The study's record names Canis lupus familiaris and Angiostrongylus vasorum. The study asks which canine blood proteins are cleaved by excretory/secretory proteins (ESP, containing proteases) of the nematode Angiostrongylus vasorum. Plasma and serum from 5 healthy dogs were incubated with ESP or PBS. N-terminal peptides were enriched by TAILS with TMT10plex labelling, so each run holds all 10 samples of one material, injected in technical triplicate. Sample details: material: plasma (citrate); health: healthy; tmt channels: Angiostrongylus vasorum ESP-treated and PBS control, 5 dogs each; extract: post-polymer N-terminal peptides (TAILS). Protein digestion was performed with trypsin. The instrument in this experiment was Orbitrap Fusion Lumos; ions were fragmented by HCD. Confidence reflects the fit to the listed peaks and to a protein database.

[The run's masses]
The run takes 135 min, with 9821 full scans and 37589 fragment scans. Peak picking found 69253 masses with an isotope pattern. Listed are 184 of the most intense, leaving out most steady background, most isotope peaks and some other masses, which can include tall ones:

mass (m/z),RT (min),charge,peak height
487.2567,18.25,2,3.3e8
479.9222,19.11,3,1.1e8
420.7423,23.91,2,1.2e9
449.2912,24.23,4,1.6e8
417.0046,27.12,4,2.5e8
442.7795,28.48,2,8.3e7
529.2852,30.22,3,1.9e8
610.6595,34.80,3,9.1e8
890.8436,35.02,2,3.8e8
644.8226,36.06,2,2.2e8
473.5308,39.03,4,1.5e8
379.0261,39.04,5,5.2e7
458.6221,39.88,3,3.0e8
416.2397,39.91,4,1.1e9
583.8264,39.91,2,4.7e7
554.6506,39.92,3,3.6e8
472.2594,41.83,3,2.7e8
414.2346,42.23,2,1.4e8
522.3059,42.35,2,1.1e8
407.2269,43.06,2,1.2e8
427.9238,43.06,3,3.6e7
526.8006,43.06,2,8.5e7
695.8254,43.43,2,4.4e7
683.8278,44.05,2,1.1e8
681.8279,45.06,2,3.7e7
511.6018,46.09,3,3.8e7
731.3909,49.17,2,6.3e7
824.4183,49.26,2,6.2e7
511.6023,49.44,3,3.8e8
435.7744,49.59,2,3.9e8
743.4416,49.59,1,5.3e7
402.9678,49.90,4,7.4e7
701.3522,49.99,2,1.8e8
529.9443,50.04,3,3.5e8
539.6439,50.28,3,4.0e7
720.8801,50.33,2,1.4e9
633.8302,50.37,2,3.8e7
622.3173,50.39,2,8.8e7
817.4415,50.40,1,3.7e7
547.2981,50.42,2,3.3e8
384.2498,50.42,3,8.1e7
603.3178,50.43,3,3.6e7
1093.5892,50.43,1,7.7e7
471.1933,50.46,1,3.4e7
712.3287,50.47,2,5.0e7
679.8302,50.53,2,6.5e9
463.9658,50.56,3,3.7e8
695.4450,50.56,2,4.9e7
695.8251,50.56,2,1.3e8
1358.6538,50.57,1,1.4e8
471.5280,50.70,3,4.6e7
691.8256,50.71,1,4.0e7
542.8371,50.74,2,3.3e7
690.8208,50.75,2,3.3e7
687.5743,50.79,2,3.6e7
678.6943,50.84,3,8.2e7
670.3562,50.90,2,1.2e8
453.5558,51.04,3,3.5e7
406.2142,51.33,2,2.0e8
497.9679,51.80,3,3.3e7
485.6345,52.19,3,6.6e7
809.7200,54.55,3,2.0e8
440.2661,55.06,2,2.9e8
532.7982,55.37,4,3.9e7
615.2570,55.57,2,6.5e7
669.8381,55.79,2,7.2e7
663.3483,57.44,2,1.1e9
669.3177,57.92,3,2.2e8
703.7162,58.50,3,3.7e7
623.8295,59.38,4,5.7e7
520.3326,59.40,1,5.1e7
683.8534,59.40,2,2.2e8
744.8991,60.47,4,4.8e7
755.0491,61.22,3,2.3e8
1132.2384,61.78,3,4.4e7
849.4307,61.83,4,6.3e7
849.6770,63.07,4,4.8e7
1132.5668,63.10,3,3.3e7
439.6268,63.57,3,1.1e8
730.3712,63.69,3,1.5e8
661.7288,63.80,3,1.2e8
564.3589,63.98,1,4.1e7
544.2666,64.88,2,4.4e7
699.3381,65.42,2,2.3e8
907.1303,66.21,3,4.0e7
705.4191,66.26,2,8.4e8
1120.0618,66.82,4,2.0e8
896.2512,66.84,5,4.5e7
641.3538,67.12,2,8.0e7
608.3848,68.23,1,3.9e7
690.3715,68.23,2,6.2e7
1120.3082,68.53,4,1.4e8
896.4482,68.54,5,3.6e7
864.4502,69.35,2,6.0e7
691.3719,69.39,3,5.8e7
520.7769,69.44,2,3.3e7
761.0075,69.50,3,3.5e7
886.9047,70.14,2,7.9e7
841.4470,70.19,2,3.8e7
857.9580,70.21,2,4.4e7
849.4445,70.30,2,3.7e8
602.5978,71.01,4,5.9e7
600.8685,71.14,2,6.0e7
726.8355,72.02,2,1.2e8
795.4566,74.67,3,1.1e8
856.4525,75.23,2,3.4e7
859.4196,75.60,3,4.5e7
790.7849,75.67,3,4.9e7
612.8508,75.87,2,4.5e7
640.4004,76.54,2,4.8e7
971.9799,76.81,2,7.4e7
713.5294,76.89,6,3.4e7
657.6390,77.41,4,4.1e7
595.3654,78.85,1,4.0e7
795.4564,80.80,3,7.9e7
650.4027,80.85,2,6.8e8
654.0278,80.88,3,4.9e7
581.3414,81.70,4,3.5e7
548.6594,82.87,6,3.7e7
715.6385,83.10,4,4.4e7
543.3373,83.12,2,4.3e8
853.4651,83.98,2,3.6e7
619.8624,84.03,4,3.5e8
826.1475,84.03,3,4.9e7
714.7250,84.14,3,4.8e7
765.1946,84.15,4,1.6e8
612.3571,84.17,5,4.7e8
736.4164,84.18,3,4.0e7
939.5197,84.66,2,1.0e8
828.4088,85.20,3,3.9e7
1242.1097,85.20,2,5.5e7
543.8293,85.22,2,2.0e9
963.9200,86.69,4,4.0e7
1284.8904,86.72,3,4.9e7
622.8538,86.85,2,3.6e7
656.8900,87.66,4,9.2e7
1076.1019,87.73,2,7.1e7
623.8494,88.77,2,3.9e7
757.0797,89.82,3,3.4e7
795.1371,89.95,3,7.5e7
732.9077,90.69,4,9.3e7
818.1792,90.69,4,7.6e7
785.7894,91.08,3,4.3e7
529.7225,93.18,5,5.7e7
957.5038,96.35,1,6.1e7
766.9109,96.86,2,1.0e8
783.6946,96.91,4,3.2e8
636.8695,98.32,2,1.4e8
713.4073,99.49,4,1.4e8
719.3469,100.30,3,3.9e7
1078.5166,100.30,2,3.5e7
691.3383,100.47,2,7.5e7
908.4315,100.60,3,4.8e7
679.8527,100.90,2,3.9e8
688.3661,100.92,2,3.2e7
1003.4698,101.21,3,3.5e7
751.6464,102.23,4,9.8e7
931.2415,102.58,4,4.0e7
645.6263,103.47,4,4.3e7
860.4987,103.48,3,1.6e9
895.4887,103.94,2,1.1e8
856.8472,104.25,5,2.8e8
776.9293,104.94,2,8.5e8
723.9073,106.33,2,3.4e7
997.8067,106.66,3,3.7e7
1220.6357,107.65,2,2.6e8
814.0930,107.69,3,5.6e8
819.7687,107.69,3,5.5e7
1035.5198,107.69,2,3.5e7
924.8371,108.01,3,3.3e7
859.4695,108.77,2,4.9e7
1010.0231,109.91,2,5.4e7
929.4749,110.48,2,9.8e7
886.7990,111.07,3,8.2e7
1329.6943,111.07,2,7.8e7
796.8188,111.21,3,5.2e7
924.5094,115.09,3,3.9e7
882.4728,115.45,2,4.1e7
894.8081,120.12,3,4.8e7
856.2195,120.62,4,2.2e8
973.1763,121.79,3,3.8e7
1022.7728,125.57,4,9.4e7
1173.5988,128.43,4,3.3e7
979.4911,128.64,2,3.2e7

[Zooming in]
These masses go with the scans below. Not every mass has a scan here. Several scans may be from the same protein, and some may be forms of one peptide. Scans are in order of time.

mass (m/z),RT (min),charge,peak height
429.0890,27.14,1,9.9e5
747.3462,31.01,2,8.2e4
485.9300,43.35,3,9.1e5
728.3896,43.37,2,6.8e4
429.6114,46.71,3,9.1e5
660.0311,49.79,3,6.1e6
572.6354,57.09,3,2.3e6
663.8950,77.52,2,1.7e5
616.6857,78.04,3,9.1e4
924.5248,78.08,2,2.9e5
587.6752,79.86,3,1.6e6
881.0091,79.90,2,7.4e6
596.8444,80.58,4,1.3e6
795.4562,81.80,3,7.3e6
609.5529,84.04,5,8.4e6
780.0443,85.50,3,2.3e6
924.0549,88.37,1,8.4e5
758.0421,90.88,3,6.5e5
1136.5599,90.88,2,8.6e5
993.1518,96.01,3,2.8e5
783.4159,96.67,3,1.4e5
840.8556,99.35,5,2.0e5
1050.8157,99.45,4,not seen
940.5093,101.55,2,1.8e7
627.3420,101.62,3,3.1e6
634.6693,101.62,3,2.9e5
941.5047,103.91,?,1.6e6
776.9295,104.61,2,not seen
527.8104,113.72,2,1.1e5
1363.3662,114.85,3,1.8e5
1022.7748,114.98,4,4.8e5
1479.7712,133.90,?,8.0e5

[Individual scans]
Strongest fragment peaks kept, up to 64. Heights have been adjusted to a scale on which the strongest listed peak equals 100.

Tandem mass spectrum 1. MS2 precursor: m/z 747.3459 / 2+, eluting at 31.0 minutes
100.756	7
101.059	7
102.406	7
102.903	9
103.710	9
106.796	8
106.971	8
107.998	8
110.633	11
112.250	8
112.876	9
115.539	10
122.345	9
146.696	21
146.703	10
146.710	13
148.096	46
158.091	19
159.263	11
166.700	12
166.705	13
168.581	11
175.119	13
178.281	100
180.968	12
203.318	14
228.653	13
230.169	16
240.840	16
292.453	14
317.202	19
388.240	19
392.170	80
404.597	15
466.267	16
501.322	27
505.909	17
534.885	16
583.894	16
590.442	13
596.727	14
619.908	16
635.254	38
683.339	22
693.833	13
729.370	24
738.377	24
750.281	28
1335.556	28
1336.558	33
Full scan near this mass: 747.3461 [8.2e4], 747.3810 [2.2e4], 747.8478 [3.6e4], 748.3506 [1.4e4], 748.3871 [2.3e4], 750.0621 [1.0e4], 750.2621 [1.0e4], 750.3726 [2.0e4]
Putative peptide: (tmt)-SALQDDQDC(cam)GR, high, 99%
Protein: Sortilin (A0A8C0YZK8, Canis lupus)
Annotated peaks: 158.091 [y1-NH3] | 175.119 [y1] | 230.169 [tag ion] | 317.202 [b1] | 388.240 [b2] | 392.170 [y3] | 501.322 [b3] | 635.254 [y5] | 750.281 [y6]

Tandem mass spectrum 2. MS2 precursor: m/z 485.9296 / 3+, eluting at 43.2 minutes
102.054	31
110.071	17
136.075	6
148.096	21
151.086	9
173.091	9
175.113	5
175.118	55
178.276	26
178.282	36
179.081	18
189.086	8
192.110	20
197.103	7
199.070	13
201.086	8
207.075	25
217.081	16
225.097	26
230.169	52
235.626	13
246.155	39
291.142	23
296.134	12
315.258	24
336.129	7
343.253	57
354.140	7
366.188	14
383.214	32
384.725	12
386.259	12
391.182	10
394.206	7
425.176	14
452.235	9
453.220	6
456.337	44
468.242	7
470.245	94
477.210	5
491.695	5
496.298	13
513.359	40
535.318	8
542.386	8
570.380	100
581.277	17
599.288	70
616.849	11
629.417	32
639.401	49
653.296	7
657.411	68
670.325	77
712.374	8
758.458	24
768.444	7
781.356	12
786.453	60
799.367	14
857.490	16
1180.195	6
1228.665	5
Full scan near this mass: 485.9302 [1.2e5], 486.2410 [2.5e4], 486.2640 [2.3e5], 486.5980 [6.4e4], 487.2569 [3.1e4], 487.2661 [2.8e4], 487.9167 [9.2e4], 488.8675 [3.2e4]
Putative peptide: (tmt)-ILGGSEAESHAR, high, 99%
Protein: Complement factor D (CFD, A0A8C0S7R6, Canis lupus)
Annotated peaks: 102.054 [imm E] | 110.071 [imm H] | 173.091 [int EA-CO] | 175.118 [y1] | 189.086 [int SE-CO] | 192.110 [y3^2] | 197.103 [int SH-CO] | 199.070 [int SE-H2O] | 201.086 [int EA] | 217.081 [int SE] | 225.097 [int SH] | 230.169 [tag ion] | 235.626 [y4^2] | 246.155 [y2] | 291.142 [y5-H2O^2] | 296.134 [int SHA] | 315.258 [a1] | 336.129 [int ESH-H2O] | 343.253 [b1] | 354.140 [int ESH] | 366.188 [y3-NH3] | 383.214 [y3] | 391.182 [y7-H2O^2] | 425.176 [int AESH] | 452.235 [y4-H2O] | 453.220 [y4-NH3] | 456.337 [b2] | 470.245 [y4] | 513.359 [b3] | 542.386 [a4] | 570.380 [b4] | 581.277 [y5-H2O] | 599.288 [y5] | 629.417 [a5] | 639.401 [b5-H2O] | 653.296 [y6-NH3] | 657.411 [b5] | 670.325 [y6] | 758.458 [a6] | 768.444 [b6-H2O] | 781.356 [y7-H2O] | 786.453 [b6] | 799.367 [y7] | 857.490 [b7]

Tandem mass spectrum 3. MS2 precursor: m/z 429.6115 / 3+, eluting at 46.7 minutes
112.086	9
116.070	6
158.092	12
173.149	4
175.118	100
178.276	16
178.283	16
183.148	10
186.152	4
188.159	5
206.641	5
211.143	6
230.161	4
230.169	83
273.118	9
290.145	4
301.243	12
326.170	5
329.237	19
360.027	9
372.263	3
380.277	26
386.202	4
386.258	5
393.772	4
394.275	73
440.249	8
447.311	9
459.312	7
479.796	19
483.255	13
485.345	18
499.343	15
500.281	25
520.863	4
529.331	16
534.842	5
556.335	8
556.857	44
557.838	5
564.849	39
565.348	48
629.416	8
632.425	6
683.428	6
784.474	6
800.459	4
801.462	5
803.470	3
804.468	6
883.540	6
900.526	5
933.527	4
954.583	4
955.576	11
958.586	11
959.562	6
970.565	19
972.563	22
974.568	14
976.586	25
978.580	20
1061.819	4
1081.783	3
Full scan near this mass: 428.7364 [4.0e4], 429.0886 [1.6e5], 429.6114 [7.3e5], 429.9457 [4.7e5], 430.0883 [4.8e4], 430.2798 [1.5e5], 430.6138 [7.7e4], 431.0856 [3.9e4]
Putative peptide: (tmt)-VTK(tmt)PLDR, fairly high, 85%; or another sequence or form, very low, 15%
Protein: hydroxyisourate hydrolase (LOC489647, A0A8C0MZB2, Canis lupus)
Annotated peaks: 112.086 [imm R-NH3] | 158.092 [y1-NH3] | 175.118 [y1] | 230.169 [tag ion] | 273.118 [y2-NH3] | 290.145 [y2] | 301.243 [a1] | 326.170 [int PLD] | 329.237 [b1] | 386.202 [y3-NH3] | 394.275 [b3^2] | 479.796 [y6^2] | 483.255 [y4-NH3] | 499.343 [b5^2] | 500.281 [y4] | 556.857 [b6^2] | 683.428 [int K(tmt)PLD] | 958.586 [y6]

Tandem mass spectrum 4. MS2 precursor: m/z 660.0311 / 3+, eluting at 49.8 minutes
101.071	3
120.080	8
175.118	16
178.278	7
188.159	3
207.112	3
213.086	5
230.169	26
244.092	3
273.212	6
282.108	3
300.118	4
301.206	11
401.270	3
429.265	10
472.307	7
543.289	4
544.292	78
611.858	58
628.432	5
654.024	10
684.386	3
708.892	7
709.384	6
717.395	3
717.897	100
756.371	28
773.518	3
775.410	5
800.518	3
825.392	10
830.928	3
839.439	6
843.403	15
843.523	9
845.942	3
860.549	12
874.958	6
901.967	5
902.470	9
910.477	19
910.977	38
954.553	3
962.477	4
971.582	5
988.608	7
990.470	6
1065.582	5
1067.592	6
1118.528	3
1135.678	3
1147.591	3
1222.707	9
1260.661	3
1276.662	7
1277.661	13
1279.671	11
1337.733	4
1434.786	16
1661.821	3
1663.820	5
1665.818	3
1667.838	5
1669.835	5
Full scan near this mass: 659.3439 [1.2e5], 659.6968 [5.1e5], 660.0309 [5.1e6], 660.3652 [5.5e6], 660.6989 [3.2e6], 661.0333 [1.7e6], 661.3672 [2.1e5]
Putative peptide: (tmt)-AQDPDSFQSQK(tmt)IR, high, 99%
Protein: hydroxyisourate hydrolase (LOC489647, A0A8C0MZB2, Canis lupus)
Annotated peaks: 101.071 [imm Q] | 120.080 [imm F] | 175.118 [y1] | 213.086 [int DP] | 230.169 [tag ion] | 244.092 [int QD] | 273.212 [a1] | 282.108 [int PDS-H2O] | 300.118 [int PDS] | 301.206 [b1] | 401.270 [a2] | 429.265 [b2] | 544.292 [b3] | 611.858 [y8^2] | 628.432 [y3-NH3] | 654.024 [prec-H2O^3] | 708.892 [y10-H2O^2] | 709.384 [y10-NH3^2] | 717.897 [y10^2] | 756.371 [b5] | 773.518 [y4] | 775.410 [y11^2] | 825.392 [b6-H2O] | 830.928 [y12-NH3^2] | 839.439 [y12^2] | 843.403 [b6] | 843.523 [y5-NH3] | 845.942 [b11^2] | 860.549 [y5] | 962.477 [a7] | 971.582 [y6-NH3] | 988.608 [y6] | 990.470 [b7] | 1118.528 [b8] | 1135.678 [y7] | 1222.707 [y8] | 1337.733 [y9] | 1434.786 [y10]

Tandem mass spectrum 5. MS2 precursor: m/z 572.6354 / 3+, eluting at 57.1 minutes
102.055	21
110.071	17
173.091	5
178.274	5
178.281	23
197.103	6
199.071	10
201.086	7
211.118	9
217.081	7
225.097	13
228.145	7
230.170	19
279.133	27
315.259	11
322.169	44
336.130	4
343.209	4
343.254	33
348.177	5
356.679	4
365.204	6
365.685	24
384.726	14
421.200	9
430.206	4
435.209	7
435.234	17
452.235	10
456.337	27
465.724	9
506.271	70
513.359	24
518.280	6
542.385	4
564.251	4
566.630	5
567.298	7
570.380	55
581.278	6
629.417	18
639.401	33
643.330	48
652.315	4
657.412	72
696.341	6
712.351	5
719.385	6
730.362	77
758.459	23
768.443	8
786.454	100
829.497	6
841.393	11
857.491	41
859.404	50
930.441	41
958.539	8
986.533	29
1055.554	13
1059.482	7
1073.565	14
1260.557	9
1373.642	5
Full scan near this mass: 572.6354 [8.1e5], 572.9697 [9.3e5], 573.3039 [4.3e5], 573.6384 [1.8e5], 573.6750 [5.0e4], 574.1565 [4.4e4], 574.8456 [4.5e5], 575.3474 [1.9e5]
Relative to scan 2, the neutral mass is about 260.12 Da heavier. Recurring here: scan 2's b1, b2, b3, b4, b5, b6 and b7. Moved by the same mass, divided by the ion's charge: scan 2's y1 to 435.234 (y3 here), y2 to 506.271 (y4 here), y3 to 643.330 (y5 here), y3^2 to 322.169 (y5^2 here), y4 to 730.362 (y6 here).
Putative peptide: (tmt)-ILGGSEAESHARPY, high, 99%
Protein: Complement factor D (CFD, A0A8C0S7R6, Canis lupus)
Annotated peaks: 102.055 [imm E] | 110.071 [imm H] | 173.091 [int EA-CO] | 197.103 [int SH-CO] | 199.071 [int SE-H2O] | 201.086 [int EA] | 217.081 [int SE] | 225.097 [int SH] | 228.145 [int AR] | 230.170 [tag ion] | 279.133 [y2] | 315.259 [a1] | 322.169 [y5^2] | 343.254 [b1] | 356.679 [y6-H2O^2] | 365.204 [int HAR] | 365.685 [y6^2] | 421.200 [y7-H2O^2] | 430.206 [y7^2] | 435.234 [y3] | 452.235 [int SHAR] | 456.337 [b2] | 465.724 [y8^2] | 506.271 [y4] | 513.359 [b3] | 542.385 [a4] | 566.630 [prec-H2O^3] | 570.380 [b4] | 629.417 [a5] | 639.401 [b5-H2O] | 643.330 [y5] | 657.412 [b5] | 712.351 [y6-H2O] | 719.385 [b12^2] | 730.362 [y6] | 758.459 [a6] | 768.443 [b6-H2O] | 786.454 [b6] | 829.497 [a7] | 841.393 [y7-H2O] | 857.491 [b7] | 859.404 [y7] | 930.441 [y8] | 958.539 [a8] | 986.533 [b8] | 1055.554 [b9-H2O] | 1059.482 [y9] | 1073.565 [b9] | 1260.557 [y12] | 1373.642 [y13]

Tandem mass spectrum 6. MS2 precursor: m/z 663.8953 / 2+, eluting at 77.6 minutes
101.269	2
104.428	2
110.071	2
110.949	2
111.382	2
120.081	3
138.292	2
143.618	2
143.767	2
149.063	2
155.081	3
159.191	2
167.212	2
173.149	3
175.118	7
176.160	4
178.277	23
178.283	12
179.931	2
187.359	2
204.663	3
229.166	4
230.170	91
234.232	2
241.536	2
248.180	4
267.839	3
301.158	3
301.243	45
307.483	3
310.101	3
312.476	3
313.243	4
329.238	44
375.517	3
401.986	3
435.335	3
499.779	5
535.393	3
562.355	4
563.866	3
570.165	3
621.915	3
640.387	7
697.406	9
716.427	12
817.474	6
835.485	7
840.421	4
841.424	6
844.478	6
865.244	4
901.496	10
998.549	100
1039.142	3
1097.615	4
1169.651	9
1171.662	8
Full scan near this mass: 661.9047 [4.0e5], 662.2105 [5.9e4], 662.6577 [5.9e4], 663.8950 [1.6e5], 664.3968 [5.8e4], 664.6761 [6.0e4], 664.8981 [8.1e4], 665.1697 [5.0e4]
Putative peptide: (tmt)-VPGFGK(tmt)TY, high, 98%
Protein: Phosphatidylcholine-sterol acyltransferase (SLC12A4, A0A8C0SJ23, Canis lupus)
Annotated peaks: 120.081 [imm F] | 155.081 [int PG] | 230.170 [tag ion] | 301.243 [a1] | 329.238 [b1] | 499.779 [y7^2] | 562.355 [int FGK(tmt)] | 640.387 [y3] | 697.406 [y4] | 716.427 [int PGFGK(tmt)] | 817.474 [int PGFGK(tmt)T] | 844.478 [y5] | 901.496 [y6] | 998.549 [y7]

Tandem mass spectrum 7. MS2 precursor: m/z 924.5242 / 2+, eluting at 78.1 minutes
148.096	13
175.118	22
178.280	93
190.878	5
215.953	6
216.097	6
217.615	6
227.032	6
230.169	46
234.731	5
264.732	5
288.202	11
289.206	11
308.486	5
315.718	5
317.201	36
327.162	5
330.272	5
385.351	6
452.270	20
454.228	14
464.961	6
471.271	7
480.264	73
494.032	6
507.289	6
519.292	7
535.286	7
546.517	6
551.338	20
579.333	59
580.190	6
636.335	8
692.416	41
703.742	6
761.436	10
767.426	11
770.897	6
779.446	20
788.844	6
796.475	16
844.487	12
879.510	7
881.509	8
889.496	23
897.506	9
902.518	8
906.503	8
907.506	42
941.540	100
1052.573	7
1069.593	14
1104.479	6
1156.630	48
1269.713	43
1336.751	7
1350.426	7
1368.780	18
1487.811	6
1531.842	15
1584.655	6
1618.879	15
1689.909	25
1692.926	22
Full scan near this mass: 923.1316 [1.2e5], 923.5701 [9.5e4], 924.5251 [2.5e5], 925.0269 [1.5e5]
Putative peptide: (tmt)-SYVLSQPPSATVTLR, high, 99%
Protein: Ig-like domain-containing protein (A0A8C0P237, Canis lupus)
Annotated peaks: 175.118 [y1] | 216.097 [int SQ] | 230.169 [tag ion] | 288.202 [y2] | 289.206 [a1] | 317.201 [b1] | 452.270 [a2] | 454.228 [int PPSAT] | 471.271 [y9^2] | 480.264 [b2] | 551.338 [a3] | 579.333 [b3] | 692.416 [b4] | 761.436 [b5-H2O] | 779.446 [b5] | 844.487 [y8] | 879.510 [a6] | 889.496 [b6-H2O] | 907.506 [b6] | 941.540 [y9] | 1052.573 [y10-NH3] | 1069.593 [y10] | 1156.630 [y11] | 1269.713 [y12] | 1368.780 [y13] | 1531.842 [y14]

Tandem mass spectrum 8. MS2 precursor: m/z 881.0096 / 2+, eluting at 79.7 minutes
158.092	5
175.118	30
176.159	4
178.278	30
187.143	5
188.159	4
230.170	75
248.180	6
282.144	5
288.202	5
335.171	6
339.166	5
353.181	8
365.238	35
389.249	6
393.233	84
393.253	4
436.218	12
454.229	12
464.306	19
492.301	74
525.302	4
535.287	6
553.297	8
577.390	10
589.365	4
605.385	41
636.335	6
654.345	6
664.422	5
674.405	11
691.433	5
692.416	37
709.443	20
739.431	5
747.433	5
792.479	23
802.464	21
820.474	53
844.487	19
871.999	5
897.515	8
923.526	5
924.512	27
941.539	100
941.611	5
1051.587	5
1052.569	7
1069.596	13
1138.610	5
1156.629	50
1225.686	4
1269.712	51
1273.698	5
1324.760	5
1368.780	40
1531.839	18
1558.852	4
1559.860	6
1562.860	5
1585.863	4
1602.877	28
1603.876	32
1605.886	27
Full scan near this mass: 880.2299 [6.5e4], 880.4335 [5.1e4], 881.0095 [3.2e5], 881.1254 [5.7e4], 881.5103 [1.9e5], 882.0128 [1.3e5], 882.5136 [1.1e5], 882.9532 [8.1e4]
Relative to scan 7, the neutral mass is about 87.03 Da lighter. The peaks in common include scan 7's y1, y2, y8, y9, y10, y11, y12 and y13. Moved by the same mass: scan 7's b2 to 393.233 (b1 here), b3 to 492.301 (b2 here), b4 to 605.385 (b3 here), b5 to 692.416 (b4 here), b6 to 820.474 (b5 here).
Putative peptide: (tmt)-YVLSQPPSATVTLR, high, 99%
Protein: Ig-like domain-containing protein (A0A8C0P237, Canis lupus)
Annotated peaks: 158.092 [y1-NH3] | 175.118 [y1] | 230.170 [tag ion] | 282.144 [int PPS] | 288.202 [y2] | 353.181 [int PPSA] | 365.238 [a1] | 389.249 [y3] | 393.233 [b1] | 454.229 [int PPSAT] | 464.306 [a2] | 492.301 [b2] | 553.297 [int PPSATV] | 577.390 [a3] | 589.365 [y5] | 605.385 [b3] | 664.422 [a4] | 674.405 [b4-H2O] | 692.416 [b4] | 747.433 [y7] | 792.479 [a5] | 802.464 [b5-H2O] | 820.474 [b5] | 844.487 [y8] | 871.999 [prec-H2O^2] | 923.526 [y9-H2O] | 924.512 [y9-NH3] | 941.539 [y9] | 1051.587 [y10-H2O] | 1052.569 [y10-NH3] | 1069.596 [y10] | 1138.610 [y11-H2O] | 1156.629 [y11] | 1269.712 [y12] | 1273.698 [b10] | 1368.780 [y13]

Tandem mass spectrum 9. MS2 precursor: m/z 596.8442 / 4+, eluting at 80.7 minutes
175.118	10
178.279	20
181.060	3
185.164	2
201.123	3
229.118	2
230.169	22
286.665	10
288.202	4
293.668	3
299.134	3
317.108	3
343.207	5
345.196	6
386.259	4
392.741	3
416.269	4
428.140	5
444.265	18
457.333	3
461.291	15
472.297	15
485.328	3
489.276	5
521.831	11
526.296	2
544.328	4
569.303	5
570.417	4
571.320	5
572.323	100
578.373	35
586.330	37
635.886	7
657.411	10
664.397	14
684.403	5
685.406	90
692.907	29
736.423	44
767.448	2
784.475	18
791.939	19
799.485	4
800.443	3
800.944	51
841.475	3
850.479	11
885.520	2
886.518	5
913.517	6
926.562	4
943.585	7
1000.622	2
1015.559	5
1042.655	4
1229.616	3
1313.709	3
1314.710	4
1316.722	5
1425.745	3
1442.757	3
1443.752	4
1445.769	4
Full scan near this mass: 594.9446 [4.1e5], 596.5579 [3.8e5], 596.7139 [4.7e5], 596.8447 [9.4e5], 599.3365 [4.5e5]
Putative peptide: (tmt)-EVNLVESGGDLVK(tmt)PGGSLR, medium, 75%; or another sequence or form, very low, 25%
Annotated peaks: 175.118 [y1] | 201.123 [int SL] | 229.118 [int VE] | 230.169 [tag ion] | 288.202 [y2] | 293.668 [y6^2] | 299.134 [int PGGS] | 317.108 [int SGGD] | 457.333 [int VK(tmt)] | 472.297 [y7^2] | 489.276 [y5] | 521.831 [y8^2] | 544.328 [a3] | 569.303 [y6-NH3] | 570.417 [int LVK(tmt)] | 572.323 [b3] | 578.373 [y9^2] | 586.330 [y6] | 635.886 [y10^2] | 657.411 [a4] | 664.397 [y11^2] | 685.406 [b4] | 692.907 [y12^2] | 736.423 [y13^2] | 767.448 [b5-NH3] | 784.475 [b5] | 791.939 [y14-H2O^2] | 800.944 [y14^2] | 841.475 [y15-H2O^2] | 850.479 [y15^2] | 885.520 [a6] | 913.517 [b6] | 926.562 [y7-NH3] | 943.585 [y7] | 1042.655 [y8] | 1229.616 [b10]

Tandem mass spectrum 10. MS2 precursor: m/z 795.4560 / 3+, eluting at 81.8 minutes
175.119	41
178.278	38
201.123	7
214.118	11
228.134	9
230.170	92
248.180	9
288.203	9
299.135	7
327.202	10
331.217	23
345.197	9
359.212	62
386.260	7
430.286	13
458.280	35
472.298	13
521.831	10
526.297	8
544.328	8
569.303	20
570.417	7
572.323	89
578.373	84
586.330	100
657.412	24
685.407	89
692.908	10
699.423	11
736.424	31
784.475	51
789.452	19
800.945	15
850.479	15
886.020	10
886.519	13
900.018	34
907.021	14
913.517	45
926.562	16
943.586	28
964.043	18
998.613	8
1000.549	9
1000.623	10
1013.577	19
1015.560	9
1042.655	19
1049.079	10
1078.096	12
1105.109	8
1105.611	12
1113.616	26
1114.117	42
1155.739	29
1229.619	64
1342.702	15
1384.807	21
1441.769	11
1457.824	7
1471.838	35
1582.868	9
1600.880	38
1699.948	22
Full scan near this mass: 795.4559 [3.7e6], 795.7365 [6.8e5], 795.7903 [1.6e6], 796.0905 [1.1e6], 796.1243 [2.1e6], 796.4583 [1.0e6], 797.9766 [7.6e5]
Putative peptide: (tmt)-EVNLVESGGDLVK(tmt)PGGSLR, medium, 75%; or another sequence or form, very low, 25%
Annotated peaks: 175.119 [y1] | 201.123 [int SL] | 214.118 [int VN] | 228.134 [int NL] | 230.170 [tag ion] | 288.203 [y2] | 299.135 [int PGGS] | 327.202 [int VNL] | 331.217 [a1] | 359.212 [b1] | 430.286 [a2] | 458.280 [b2] | 472.298 [y7^2] | 521.831 [y8^2] | 544.328 [a3] | 569.303 [y6-NH3] | 570.417 [int LVK(tmt)] | 572.323 [b3] | 578.373 [y9^2] | 586.330 [y6] | 657.412 [a4] | 685.407 [b4] | 692.908 [y12^2] | 736.424 [y13^2] | 784.475 [b5] | 789.452 [prec-H2O^3] | 800.945 [y14^2] | 850.479 [y15^2] | 900.018 [b13^2] | 907.021 [y16^2] | 913.517 [b6] | 926.562 [y7-NH3] | 943.586 [y7] | 964.043 [y17^2] | 1000.549 [b7] | 1013.577 [y18^2] | 1042.655 [y8] | 1049.079 [b17^2] | 1155.739 [y9] | 1229.619 [b10] | 1342.702 [b11] | 1384.807 [y12] | 1441.769 [b12] | 1471.838 [y13] | 1582.868 [y14-H2O] | 1600.880 [y14] | 1699.948 [y15]

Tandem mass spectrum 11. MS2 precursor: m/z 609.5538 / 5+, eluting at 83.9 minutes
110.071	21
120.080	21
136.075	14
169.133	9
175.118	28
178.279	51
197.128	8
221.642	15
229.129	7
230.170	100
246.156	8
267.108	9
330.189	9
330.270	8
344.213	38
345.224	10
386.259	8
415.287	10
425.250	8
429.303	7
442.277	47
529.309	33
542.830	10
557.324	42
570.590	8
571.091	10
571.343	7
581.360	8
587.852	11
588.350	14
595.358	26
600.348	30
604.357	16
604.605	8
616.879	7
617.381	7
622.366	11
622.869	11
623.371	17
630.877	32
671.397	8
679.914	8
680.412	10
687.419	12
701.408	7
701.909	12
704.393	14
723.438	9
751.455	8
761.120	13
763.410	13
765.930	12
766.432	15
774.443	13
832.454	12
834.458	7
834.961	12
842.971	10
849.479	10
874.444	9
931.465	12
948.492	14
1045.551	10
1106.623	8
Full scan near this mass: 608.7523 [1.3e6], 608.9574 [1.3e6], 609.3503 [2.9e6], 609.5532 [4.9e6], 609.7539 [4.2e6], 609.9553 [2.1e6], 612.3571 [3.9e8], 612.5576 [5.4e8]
Putative peptide: (tmt)-NVNFQK(tmt)AVHEK(tmt)LGQYASPVAR, medium, 75%; or another sequence or form, very low, 25%
Annotated peaks: 110.071 [imm H] | 120.080 [imm F] | 136.075 [imm Y] | 169.133 [int PV-CO] | 175.118 [y1] | 197.128 [int PV] | 221.642 [y4^2] | 229.129 [y2-NH3] | 230.170 [tag ion] | 246.156 [y2] | 267.108 [int HE] | 344.213 [b1] | 345.224 [y3] | 415.287 [a2] | 425.250 [y4-NH3] | 429.303 [int K(tmt)A] | 442.277 [y4] | 529.309 [y5] | 557.324 [b3] | 595.358 [b6^2] | 600.348 [y6] | 622.366 [b7-NH3^2] | 622.869 [b7-NH3^2 M+1] | 623.371 [b7-NH3^2 M+2] | 630.877 [b7^2] | 680.412 [b8^2] | 701.408 [y11-NH3^2] | 704.393 [b4] | 723.438 [int VHEK(tmt)] | 761.120 [b14^3] | 763.410 [y7] | 765.930 [y12-NH3^2] | 766.432 [y12-NH3^2 M+1] | 774.443 [y12^2] | 832.454 [b5] | 834.458 [y13-NH3^2] | 834.961 [y13-NH3^2 M+1] | 842.971 [y13^2] | 874.444 [y8-NH3] | 931.465 [y9-NH3] | 948.492 [y9]

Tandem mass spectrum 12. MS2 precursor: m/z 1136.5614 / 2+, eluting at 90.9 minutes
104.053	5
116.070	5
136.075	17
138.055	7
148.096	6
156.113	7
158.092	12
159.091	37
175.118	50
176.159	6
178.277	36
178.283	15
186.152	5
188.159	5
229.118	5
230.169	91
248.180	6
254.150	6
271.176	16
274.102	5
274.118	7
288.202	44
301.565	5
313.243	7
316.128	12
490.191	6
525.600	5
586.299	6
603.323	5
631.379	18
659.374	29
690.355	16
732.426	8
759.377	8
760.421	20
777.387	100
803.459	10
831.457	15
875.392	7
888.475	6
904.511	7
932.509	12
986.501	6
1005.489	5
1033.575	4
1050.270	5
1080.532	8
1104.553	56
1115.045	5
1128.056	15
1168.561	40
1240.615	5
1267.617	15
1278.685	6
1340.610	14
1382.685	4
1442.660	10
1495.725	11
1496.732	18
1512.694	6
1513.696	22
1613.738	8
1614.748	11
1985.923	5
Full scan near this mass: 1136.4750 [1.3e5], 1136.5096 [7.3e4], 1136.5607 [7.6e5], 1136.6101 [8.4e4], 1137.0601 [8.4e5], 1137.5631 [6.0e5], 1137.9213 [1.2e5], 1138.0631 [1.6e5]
Putative peptide: (ac)-AGMK(tmt)TATGDYIDSSWELR, high, 99%
Protein: FERM domain containing kindlin 3 (FERMT3, A0A8C0SNN0, Canis lupus)
Annotated peaks: 104.053 [imm M] | 136.075 [imm Y] | 158.092 [y1-NH3] | 159.091 [imm W] | 175.118 [y1] | 229.118 [int ID] | 230.169 [tag ion] | 271.176 [y2-NH3] | 274.102 [int TGD] | 274.118 [a3] | 288.202 [y2] | 316.128 [int WE] | 490.191 [int SSWE] | 586.299 [y4-NH3] | 603.323 [y4] | 631.379 [a4] | 659.374 [b4] | 690.355 [y5] | 732.426 [a5] | 759.377 [y6-H2O] | 760.421 [b5] | 777.387 [y6] | 803.459 [a6] | 831.457 [b6] | 875.392 [y7-NH3] | 904.511 [a7] | 932.509 [b7] | 1005.489 [y8] | 1104.553 [b9] | 1168.561 [y9] | 1267.617 [b10] | 1340.610 [y11] | 1495.725 [b12] | 1496.732 [b12 M+1] | 1512.694 [y13] | 1613.738 [y14] | 1614.748 [y14 M+1]

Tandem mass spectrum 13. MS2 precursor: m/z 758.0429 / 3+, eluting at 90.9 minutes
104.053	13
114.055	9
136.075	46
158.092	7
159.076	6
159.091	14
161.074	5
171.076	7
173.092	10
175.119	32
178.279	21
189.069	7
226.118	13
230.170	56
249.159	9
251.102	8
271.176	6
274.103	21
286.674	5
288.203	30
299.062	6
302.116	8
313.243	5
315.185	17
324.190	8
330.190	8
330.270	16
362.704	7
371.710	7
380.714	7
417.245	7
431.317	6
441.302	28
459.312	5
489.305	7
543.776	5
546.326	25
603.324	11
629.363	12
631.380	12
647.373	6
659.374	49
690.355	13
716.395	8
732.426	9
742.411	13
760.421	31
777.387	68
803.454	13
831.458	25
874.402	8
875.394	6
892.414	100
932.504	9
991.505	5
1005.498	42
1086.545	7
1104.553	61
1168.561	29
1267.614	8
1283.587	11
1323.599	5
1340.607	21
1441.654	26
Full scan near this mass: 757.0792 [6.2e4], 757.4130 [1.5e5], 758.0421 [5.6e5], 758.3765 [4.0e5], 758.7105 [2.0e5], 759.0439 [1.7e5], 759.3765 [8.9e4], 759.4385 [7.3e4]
The same neutral mass as scan 12, at another charge and at about the same time. Recurring here: scan 12's y1, y2, y4, y5, y6, y8, y9 and y11.
Putative peptide: (ac)-AGMK(tmt)TATGDYIDSSWELR, high, 99%
Protein: FERM domain containing kindlin 3 (FERMT3, A0A8C0SNN0, Canis lupus)
Annotated peaks: 104.053 [imm M] | 114.055 [b1] | 136.075 [imm Y] | 158.092 [y1-NH3] | 159.076 [int TG] | 159.091 [imm W] | 161.074 [int GM-CO] | 171.076 [b2] | 173.092 [int TA] | 175.119 [y1] | 189.069 [int GM] | 230.170 [tag ion] | 271.176 [y2-NH3] | 274.103 [int TGD] | 288.203 [y2] | 302.116 [b3] | 330.190 [b4^2] | 371.710 [b5-H2O^2] | 380.714 [b5^2] | 417.245 [y3] | 431.317 [int K(tmt)T-CO] | 441.302 [int K(tmt)T-H2O] | 459.312 [int K(tmt)T] | 489.305 [int MK(tmt)] | 543.776 [b9-H2O^2] | 546.326 [int GMK(tmt)] | 603.324 [y4] | 631.380 [a4] | 647.373 [int GMK(tmt)T] | 659.374 [b4] | 690.355 [y5] | 732.426 [a5] | 742.411 [b5-H2O] | 760.421 [b5] | 777.387 [y6] | 831.458 [b6] | 874.402 [y7-H2O] | 875.394 [y7-NH3] | 892.414 [y7] | 932.504 [b7] | 1005.498 [y8] | 1086.545 [b9-H2O] | 1104.553 [b9] | 1168.561 [y9] | 1267.614 [b10] | 1283.587 [y10] | 1340.607 [y11] | 1441.654 [y12]

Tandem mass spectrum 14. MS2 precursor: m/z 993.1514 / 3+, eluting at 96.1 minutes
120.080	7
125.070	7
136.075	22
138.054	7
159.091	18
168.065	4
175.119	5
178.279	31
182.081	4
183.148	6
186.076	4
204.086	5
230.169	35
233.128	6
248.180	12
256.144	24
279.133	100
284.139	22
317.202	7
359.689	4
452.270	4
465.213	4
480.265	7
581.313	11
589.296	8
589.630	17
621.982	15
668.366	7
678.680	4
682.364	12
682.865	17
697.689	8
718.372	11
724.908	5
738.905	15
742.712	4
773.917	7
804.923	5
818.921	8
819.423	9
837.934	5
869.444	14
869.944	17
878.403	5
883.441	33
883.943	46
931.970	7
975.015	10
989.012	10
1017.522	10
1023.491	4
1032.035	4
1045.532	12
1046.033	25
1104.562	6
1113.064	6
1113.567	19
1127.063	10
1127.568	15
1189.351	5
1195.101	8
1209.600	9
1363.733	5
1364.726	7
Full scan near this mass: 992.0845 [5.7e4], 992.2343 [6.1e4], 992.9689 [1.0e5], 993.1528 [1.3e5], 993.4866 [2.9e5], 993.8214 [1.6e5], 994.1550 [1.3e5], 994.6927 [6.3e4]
Putative peptide: (tmt)-SYTHC(cam)QK(tmt)IC(cam)EPLGGYYPWPY, high, 99%
Protein: Leukocyte cell-derived chemotaxin 1 (CNMD, A0A8C0NL63, Canis lupus)
Annotated peaks: 136.075 [imm Y] | 159.091 [imm W] | 182.081 [y1] | 230.169 [tag ion] | 279.133 [y2] | 317.202 [b1] | 359.689 [b4^2] | 452.270 [a2] | 465.213 [y3] | 480.265 [b2] | 581.313 [b3] | 682.364 [b7^2] | 682.865 [b7^2 M+1] | 718.372 [b4] | 738.905 [b8^2] | 818.921 [b9^2] | 819.423 [b9^2 M+1] | 878.403 [b5] | 883.441 [b10^2] | 883.943 [b10^2 M+1] | 931.970 [b11^2] | 1045.532 [b14^2] | 1046.033 [b14^2 M+1] | 1127.063 [b15^2] | 1127.568 [b15^2 M+1]

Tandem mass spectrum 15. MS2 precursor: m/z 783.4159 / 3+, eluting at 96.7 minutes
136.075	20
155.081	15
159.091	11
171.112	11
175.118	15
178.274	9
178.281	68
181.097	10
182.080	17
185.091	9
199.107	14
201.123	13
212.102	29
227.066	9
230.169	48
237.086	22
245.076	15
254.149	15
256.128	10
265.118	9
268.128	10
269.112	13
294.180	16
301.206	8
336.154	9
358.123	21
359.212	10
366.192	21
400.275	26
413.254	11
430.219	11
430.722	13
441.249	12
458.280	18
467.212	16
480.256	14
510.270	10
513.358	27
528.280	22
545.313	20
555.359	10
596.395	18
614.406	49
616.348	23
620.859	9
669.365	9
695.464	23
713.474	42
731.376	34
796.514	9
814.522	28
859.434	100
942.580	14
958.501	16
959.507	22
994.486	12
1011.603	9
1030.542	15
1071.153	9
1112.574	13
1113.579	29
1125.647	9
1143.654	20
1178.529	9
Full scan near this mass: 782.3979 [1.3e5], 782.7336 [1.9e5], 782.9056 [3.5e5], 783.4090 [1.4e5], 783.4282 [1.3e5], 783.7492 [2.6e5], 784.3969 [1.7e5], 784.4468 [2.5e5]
Putative peptide: (tmt)-AVITVTQSNPNPPVFSPTSY, high, 99%
Protein: hydroxyisourate hydrolase (LOC489647, A0A8C0MZB2, Canis lupus)
Annotated peaks: 136.075 [imm Y] | 182.080 [y1] | 230.169 [tag ion] | 269.112 [y2] | 294.180 [int PPV] | 301.206 [b1] | 400.275 [b2] | 441.249 [int PPVF] | 467.212 [y4] | 513.358 [b3] | 528.280 [int PPVFS] | 596.395 [b4-H2O] | 614.406 [b4] | 695.464 [b5-H2O] | 713.474 [b5] | 796.514 [b6-H2O] | 814.522 [b6] | 942.580 [b7] | 994.486 [y9] | 1011.603 [b8-H2O] | 1125.647 [b9-H2O] | 1143.654 [b9]

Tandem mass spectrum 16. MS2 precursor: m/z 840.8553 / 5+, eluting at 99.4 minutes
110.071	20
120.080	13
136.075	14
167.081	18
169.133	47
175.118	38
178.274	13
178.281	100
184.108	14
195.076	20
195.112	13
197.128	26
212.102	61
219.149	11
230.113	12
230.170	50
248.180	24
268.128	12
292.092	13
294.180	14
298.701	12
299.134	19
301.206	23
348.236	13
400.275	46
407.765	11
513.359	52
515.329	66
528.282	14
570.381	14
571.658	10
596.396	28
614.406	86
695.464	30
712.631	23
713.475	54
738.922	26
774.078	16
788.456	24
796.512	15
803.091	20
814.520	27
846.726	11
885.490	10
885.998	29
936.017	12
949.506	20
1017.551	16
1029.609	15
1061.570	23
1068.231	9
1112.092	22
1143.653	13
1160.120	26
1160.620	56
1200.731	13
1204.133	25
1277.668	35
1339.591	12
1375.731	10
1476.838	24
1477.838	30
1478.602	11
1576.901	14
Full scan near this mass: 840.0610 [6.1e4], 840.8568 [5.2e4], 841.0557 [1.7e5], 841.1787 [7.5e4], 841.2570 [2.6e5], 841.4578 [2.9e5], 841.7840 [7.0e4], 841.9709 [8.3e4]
Relative to scan 15, this peptide measures about 1852.01 Da heavier. The peaks in common include that scan's b1, b2, b3, b4, b5, b6 and b9.
Putative peptide: (tmt)-AVITVTQSNPNPPVFSPTSYTGHVFENK(tmt)VDAGIVR, high, 99%
Protein: hydroxyisourate hydrolase (LOC489647, A0A8C0MZB2, Canis lupus)
Annotated peaks: 110.071 [imm H] | 120.080 [imm F] | 136.075 [imm Y] | 169.133 [int PV-CO] | 175.118 [y1] | 184.108 [int NP-CO] | 195.112 [int PP] | 197.128 [int PV] | 212.102 [int NP] | 230.113 [int TQ] | 230.170 [tag ion] | 294.180 [int PPV] | 299.134 [int SNP] | 301.206 [b1] | 400.275 [b2] | 513.359 [b3] | 515.329 [y5] | 528.282 [int PPVFS] | 571.658 [y13^3] | 596.396 [b4-H2O] | 614.406 [b4] | 695.464 [b5-H2O] | 713.475 [b5] | 738.922 [y11^2] | 788.456 [y12^2] | 796.512 [b6-H2O] | 814.520 [b6] | 885.490 [y14^2] | 936.017 [y15^2] | 949.506 [y24^3] | 1017.551 [y16^2] | 1029.609 [b8] | 1143.653 [b9] | 1160.120 [y19^2] | 1160.620 [y19^2 M+1] | 1200.731 [y9] | 1476.838 [y11] | 1477.838 [y11 M+1]

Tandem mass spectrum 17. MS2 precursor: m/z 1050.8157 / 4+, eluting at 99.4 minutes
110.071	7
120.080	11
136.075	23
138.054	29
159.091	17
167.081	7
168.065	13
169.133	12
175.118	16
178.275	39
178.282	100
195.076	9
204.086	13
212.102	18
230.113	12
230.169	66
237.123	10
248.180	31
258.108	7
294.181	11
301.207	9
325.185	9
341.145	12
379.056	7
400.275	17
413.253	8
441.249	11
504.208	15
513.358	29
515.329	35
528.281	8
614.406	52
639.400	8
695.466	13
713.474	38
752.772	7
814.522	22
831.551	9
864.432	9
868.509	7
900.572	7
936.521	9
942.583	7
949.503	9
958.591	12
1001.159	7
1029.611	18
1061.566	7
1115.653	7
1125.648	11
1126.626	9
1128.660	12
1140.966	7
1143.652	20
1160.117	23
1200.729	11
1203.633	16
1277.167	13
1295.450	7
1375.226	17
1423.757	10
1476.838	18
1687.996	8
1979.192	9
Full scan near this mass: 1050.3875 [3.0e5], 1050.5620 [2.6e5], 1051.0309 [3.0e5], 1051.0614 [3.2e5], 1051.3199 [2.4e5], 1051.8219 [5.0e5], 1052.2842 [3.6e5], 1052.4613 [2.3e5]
Same neutral mass as scan 16, at another charge and at about the same time. The peaks in common include that scan's b8, b9, y1, y5, y9, y11, y19^2 and y24^3.
Putative peptide: (tmt)-AVITVTQSNPNPPVFSPTSYTGHVFENK(tmt)VDAGIVR, high, 99%
Protein: hydroxyisourate hydrolase (LOC489647, A0A8C0MZB2, Canis lupus)
Annotated peaks: 110.071 [imm H] | 120.080 [imm F] | 136.075 [imm Y] | 175.118 [y1] | 212.102 [int NP] | 230.113 [int TQ] | 230.169 [tag ion] | 294.181 [int PPV] | 301.207 [b1] | 400.275 [b2] | 441.249 [int PPVF] | 513.358 [b3] | 515.329 [y5] | 528.281 [int PPVFS] | 614.406 [b4] | 695.466 [b5-H2O] | 713.474 [b5] | 814.522 [b6] | 942.583 [b7] | 949.503 [y24^3] | 1029.611 [b8] | 1115.653 [a9] | 1125.648 [b9-H2O] | 1126.626 [b9-NH3] | 1143.652 [b9] | 1160.117 [y19^2] | 1200.729 [y9] | 1203.633 [y20^2] | 1277.167 [y21^2] | 1375.226 [y23^2] | 1423.757 [y24^2] | 1476.838 [y11]

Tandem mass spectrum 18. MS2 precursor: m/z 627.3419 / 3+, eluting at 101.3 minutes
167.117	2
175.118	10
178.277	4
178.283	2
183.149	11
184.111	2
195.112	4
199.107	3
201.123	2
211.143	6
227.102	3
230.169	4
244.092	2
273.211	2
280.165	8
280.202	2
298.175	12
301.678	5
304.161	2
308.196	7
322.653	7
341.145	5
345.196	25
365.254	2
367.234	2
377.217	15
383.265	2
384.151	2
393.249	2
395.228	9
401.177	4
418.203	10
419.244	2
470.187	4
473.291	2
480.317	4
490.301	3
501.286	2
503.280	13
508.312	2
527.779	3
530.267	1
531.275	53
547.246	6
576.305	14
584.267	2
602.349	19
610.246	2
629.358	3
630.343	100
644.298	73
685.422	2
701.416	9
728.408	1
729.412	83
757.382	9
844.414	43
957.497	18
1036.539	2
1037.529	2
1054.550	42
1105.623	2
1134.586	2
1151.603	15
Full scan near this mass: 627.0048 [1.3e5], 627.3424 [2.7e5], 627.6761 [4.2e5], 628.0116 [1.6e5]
Putative peptide: (tmt)-DWVVPPLSIPENER, high, 99%
Protein: hydroxyisourate hydrolase (LOC489647, A0A8C0MZB2, Canis lupus)
Annotated peaks: 167.117 [int PP-CO] | 175.118 [y1] | 183.149 [int PL-CO] | 195.112 [int PP] | 199.107 [int PE-CO] | 201.123 [int LS] | 211.143 [int PL] | 227.102 [int PE] | 230.169 [tag ion] | 244.092 [int EN] | 280.165 [int PLS-H2O] | 298.175 [int PLS] | 304.161 [y2] | 308.196 [int PPL] | 322.653 [y5^2] | 341.145 [int PEN] | 345.196 [b1] | 393.249 [int VVPP] | 395.228 [int PPLS] | 401.177 [y3-NH3] | 418.203 [y3] | 470.187 [int PENE] | 503.280 [a2] | 508.312 [int PPLSI] | 527.779 [y9^2] | 531.275 [b2] | 547.246 [y4] | 576.305 [y10^2] | 602.349 [a3] | 630.343 [b3] | 644.298 [y5] | 701.416 [a4] | 729.412 [b4] | 757.382 [y6] | 844.414 [y7] | 957.497 [y8] | 1036.539 [y9-H2O] | 1037.529 [y9-NH3] | 1054.550 [y9] | 1105.623 [b8-H2O] | 1134.586 [y10-NH3] | 1151.603 [y10]

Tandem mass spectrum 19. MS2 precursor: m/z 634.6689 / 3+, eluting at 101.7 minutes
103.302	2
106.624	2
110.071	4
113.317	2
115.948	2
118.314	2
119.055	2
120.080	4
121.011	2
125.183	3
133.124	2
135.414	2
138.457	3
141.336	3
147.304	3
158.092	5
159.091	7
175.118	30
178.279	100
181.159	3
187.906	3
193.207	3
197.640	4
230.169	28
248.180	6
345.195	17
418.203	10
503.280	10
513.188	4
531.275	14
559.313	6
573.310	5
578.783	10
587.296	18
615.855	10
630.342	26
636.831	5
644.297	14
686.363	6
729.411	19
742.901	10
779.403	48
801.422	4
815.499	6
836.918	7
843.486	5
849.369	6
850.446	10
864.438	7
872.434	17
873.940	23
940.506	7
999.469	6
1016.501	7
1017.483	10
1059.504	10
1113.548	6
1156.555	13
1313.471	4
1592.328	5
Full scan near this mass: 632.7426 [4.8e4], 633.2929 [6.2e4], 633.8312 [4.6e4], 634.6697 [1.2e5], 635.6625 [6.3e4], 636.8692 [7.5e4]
Putative peptide: (tmt)-DWVVPPLSIPENER with a sodium ion in place of a proton (+21.982 Da) (unlocalised), low, 40%; or another sequence or form, low, 60%
Protein: hydroxyisourate hydrolase (LOC489647, A0A8C0MZB2, Canis lupus), if the peptide is right
Annotated peaks: 158.092 [y1-NH3] | 159.091 [imm W] | 175.118 [y1] | 230.169 [tag ion] | 345.195 [b1] | 418.203 [y3] | 503.280 [a2] | 531.275 [b2] | 578.783 [y10-NH3^2] | 587.296 [y10^2] | 630.342 [b3] | 636.831 [y11^2] | 686.363 [y12^2] | 729.411 [b4] | 779.403 [y13^2] | 849.369 [y7-NH3] | 1059.504 [y9-NH3] | 1156.555 [y10-NH3]

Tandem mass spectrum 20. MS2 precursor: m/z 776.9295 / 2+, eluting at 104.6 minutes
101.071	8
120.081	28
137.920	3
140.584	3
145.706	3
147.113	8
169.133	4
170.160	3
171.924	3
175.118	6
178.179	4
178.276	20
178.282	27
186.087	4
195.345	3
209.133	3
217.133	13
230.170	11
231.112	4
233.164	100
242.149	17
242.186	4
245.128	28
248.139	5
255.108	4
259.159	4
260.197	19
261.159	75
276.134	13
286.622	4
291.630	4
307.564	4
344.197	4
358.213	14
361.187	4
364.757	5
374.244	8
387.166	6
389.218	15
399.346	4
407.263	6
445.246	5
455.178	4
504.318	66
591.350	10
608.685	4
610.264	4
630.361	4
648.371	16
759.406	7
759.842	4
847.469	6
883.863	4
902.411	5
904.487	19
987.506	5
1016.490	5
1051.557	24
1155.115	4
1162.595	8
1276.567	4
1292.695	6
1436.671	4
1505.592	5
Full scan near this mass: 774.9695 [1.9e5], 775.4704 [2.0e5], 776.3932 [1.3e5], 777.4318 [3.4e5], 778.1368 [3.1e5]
Putative peptide: unknown

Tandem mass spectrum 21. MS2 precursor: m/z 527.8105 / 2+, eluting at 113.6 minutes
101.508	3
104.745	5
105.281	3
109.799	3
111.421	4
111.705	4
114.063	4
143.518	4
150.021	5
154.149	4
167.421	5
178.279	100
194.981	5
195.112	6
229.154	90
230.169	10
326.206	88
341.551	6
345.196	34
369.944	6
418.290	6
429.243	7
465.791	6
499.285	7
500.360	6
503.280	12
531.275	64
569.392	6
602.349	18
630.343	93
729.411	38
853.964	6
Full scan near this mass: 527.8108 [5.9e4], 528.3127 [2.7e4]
Relative to scan 18, the neutral mass is about 825.40 Da lighter. Recurring here: scan 18's b1, b2, b3 and b4. Moved by the same mass: that scan's y9 to 229.154 (y2 here), y10 to 326.206 (y3 here).
Putative peptide: (tmt)-DWVVPPL, fairly high, 95%
Protein: hydroxyisourate hydrolase (LOC489647, A0A8C0MZB2, Canis lupus)
Annotated peaks: 195.112 [int PP] | 229.154 [y2] | 230.169 [tag ion] | 326.206 [y3] | 345.196 [b1] | 503.280 [a2] | 531.275 [b2] | 602.349 [a3] | 630.343 [b3] | 729.411 [b4]

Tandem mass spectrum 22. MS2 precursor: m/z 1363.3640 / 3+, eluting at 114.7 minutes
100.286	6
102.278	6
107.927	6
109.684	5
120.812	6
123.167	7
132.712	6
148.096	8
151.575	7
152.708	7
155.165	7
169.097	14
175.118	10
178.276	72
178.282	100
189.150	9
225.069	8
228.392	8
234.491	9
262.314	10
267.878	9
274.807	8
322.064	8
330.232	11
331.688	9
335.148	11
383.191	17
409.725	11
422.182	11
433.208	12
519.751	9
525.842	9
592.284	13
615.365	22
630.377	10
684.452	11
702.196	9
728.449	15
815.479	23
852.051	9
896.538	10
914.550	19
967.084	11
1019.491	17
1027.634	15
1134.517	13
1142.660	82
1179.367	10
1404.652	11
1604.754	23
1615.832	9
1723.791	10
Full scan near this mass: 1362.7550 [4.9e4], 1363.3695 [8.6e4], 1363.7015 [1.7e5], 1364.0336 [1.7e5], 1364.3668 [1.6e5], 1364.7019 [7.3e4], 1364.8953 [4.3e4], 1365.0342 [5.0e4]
Putative peptide: (tmt)-QTGVISVLDPGLDQQSAPAYTLTVQAADLQGEGLSC(cam)R, fairly high, 90%
Protein: hydroxyisourate hydrolase (LOC489647, A0A8C0MZB2, Canis lupus)
Annotated peaks: 175.118 [y1] | 330.232 [a1] | 335.148 [y2] | 383.191 [int LDPG] | 422.182 [y3] | 433.208 [int PAYT] | 592.284 [y5] | 615.365 [b4] | 728.449 [b5] | 815.479 [b6] | 896.538 [b7-H2O] | 914.550 [b7] | 1019.491 [y9] | 1027.634 [b8] | 1134.517 [y10] | 1142.660 [b9] | 1404.652 [y13] | 1604.754 [y15]

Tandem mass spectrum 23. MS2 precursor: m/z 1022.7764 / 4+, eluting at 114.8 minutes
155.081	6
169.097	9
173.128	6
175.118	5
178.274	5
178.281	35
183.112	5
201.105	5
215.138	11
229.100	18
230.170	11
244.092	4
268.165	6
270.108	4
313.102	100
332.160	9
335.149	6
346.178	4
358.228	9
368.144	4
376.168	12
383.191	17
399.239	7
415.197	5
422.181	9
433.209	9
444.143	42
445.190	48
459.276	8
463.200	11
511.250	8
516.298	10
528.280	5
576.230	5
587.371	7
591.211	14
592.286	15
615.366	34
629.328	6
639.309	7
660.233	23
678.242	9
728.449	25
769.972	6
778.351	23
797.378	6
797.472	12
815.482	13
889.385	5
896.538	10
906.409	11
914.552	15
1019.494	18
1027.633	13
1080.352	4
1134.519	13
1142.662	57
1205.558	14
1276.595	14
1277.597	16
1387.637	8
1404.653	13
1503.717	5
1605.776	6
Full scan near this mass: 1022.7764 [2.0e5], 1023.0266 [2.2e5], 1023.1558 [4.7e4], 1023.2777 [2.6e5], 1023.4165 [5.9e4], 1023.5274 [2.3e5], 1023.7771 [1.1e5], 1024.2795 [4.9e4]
Same neutral mass as scan 22, at another charge and at about the same time. Shared peaks include scan 22's b9, y1, y2, y3, y5, y9, y10 and y13.
Putative peptide: (tmt)-QTGVISVLDPGLDQQSAPAYTLTVQAADLQGEGLSC(cam)R, high, 99%
Protein: hydroxyisourate hydrolase (LOC489647, A0A8C0MZB2, Canis lupus)
Annotated peaks: 155.081 [int PG] | 169.097 [int AP] | 175.118 [y1] | 215.138 [int TL] | 230.170 [tag ion] | 244.092 [int DQ] | 268.165 [int PGL] | 270.108 [int DPG] | 332.160 [int PAY] | 335.149 [y2] | 358.228 [b1] | 383.191 [int LDPG] | 422.181 [y3] | 433.209 [int PAYT] | 459.276 [b2] | 511.250 [int PGLDQ] | 516.298 [b3] | 587.371 [a4] | 592.286 [y5] | 615.366 [b4] | 639.309 [int PGLDQQ] | 728.449 [b5] | 778.351 [y7] | 797.472 [b6-H2O] | 815.482 [b6] | 889.385 [y8-NH3] | 896.538 [b7-H2O] | 906.409 [y8] | 914.552 [b7] | 1019.494 [y9] | 1027.633 [b8] | 1134.519 [y10] | 1142.662 [b9] | 1205.558 [y11] | 1276.595 [y12] | 1277.597 [y12 M+1] | 1387.637 [y13-NH3] | 1404.653 [y13] | 1503.717 [y14]

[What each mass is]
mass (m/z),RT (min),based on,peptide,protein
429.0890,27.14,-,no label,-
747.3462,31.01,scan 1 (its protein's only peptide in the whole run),(tmt)-SALQDDQDC(cam)GR,Sortilin (A0A8C0YZK8) (rests on one peptide)
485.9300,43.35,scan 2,(tmt)-ILGGSEAESHAR,CFD
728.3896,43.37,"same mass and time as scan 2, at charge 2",(tmt)-ILGGSEAESHAR,CFD
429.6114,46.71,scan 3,(tmt)-VTK(tmt)PLDR,hydroxyisourate hydrolase (A0A8C0MZB2)
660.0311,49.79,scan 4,(tmt)-AQDPDSFQSQK(tmt)IR,hydroxyisourate hydrolase (A0A8C0MZB2)
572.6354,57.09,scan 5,(tmt)-ILGGSEAESHARPY,CFD
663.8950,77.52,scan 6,(tmt)-VPGFGK(tmt)TY,SLC12A4
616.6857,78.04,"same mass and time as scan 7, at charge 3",(tmt)-SYVLSQPPSATVTLR,Ig-like domain-containing protein (A0A8C0P237)
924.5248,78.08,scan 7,(tmt)-SYVLSQPPSATVTLR,Ig-like domain-containing protein (A0A8C0P237)
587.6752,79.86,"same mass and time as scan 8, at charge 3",(tmt)-YVLSQPPSATVTLR,Ig-like domain-containing protein (A0A8C0P237)
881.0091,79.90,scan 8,(tmt)-YVLSQPPSATVTLR,Ig-like domain-containing protein (A0A8C0P237)
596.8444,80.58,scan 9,(tmt)-EVNLVESGGDLVK(tmt)PGGSLR (uncertain),-
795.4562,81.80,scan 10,(tmt)-EVNLVESGGDLVK(tmt)PGGSLR (uncertain),-
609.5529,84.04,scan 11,(tmt)-NVNFQK(tmt)AVHEK(tmt)LGQYASPVAR (uncertain),-
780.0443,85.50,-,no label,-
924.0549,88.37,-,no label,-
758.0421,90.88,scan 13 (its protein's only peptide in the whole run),(ac)-AGMK(tmt)TATGDYIDSSWELR,FERMT3 (rests on one peptide)
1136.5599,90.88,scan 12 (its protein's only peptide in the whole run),(ac)-AGMK(tmt)TATGDYIDSSWELR,FERMT3 (rests on one peptide)
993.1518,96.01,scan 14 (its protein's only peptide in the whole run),(tmt)-SYTHC(cam)QK(tmt)IC(cam)EPLGGYYPWPY,CNMD (rests on one peptide)
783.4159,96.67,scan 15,(tmt)-AVITVTQSNPNPPVFSPTSY,hydroxyisourate hydrolase (A0A8C0MZB2)
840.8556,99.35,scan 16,(tmt)-AVITVTQSNPNPPVFSPTSYTGHVFENK(tmt)VDAGIVR,hydroxyisourate hydrolase (A0A8C0MZB2)
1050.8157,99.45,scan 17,(tmt)-AVITVTQSNPNPPVFSPTSYTGHVFENK(tmt)VDAGIVR,hydroxyisourate hydrolase (A0A8C0MZB2)
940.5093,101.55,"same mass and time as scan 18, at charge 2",(tmt)-DWVVPPLSIPENER,hydroxyisourate hydrolase (A0A8C0MZB2)
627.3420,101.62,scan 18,(tmt)-DWVVPPLSIPENER,hydroxyisourate hydrolase (A0A8C0MZB2)
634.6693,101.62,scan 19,(tmt)-DWVVPPLSIPENER with a sodium ion in place of a proton (+21.982 Da); the site is not settled (only a guess),"hydroxyisourate hydrolase (A0A8C0MZB2), if the peptide is right"
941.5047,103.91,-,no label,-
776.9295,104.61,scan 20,no label,-
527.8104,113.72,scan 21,(tmt)-DWVVPPL,hydroxyisourate hydrolase (A0A8C0MZB2)
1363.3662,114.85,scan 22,(tmt)-QTGVISVLDPGLDQQSAPAYTLTVQAADLQGEGLSC(cam)R,hydroxyisourate hydrolase (A0A8C0MZB2)
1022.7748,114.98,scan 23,(tmt)-QTGVISVLDPGLDQQSAPAYTLTVQAADLQGEGLSC(cam)R,hydroxyisourate hydrolase (A0A8C0MZB2)
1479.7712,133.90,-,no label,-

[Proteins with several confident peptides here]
- Scans 2 and 5: 2 peptides of Complement factor D (CFD, A0A8C0S7R6, Canis lupus). These scans cover residues 188-201 of its 420 residues.
- Scans 3, 4, 15, 16, 17, 18, 21, 22 and 23: 7 peptides of hydroxyisourate hydrolase (LOC489647, A0A8C0MZB2, Canis lupus). These scans cover residues 138-151, 199-205, 305-341, 344-378 and 492-504 of its 770 residues. Scan 19 may belong here too.
- Scans 7 and 8: 2 peptides of Ig-like domain-containing protein (A0A8C0P237, Canis lupus). These scans cover residues 82-96 of its 210 residues.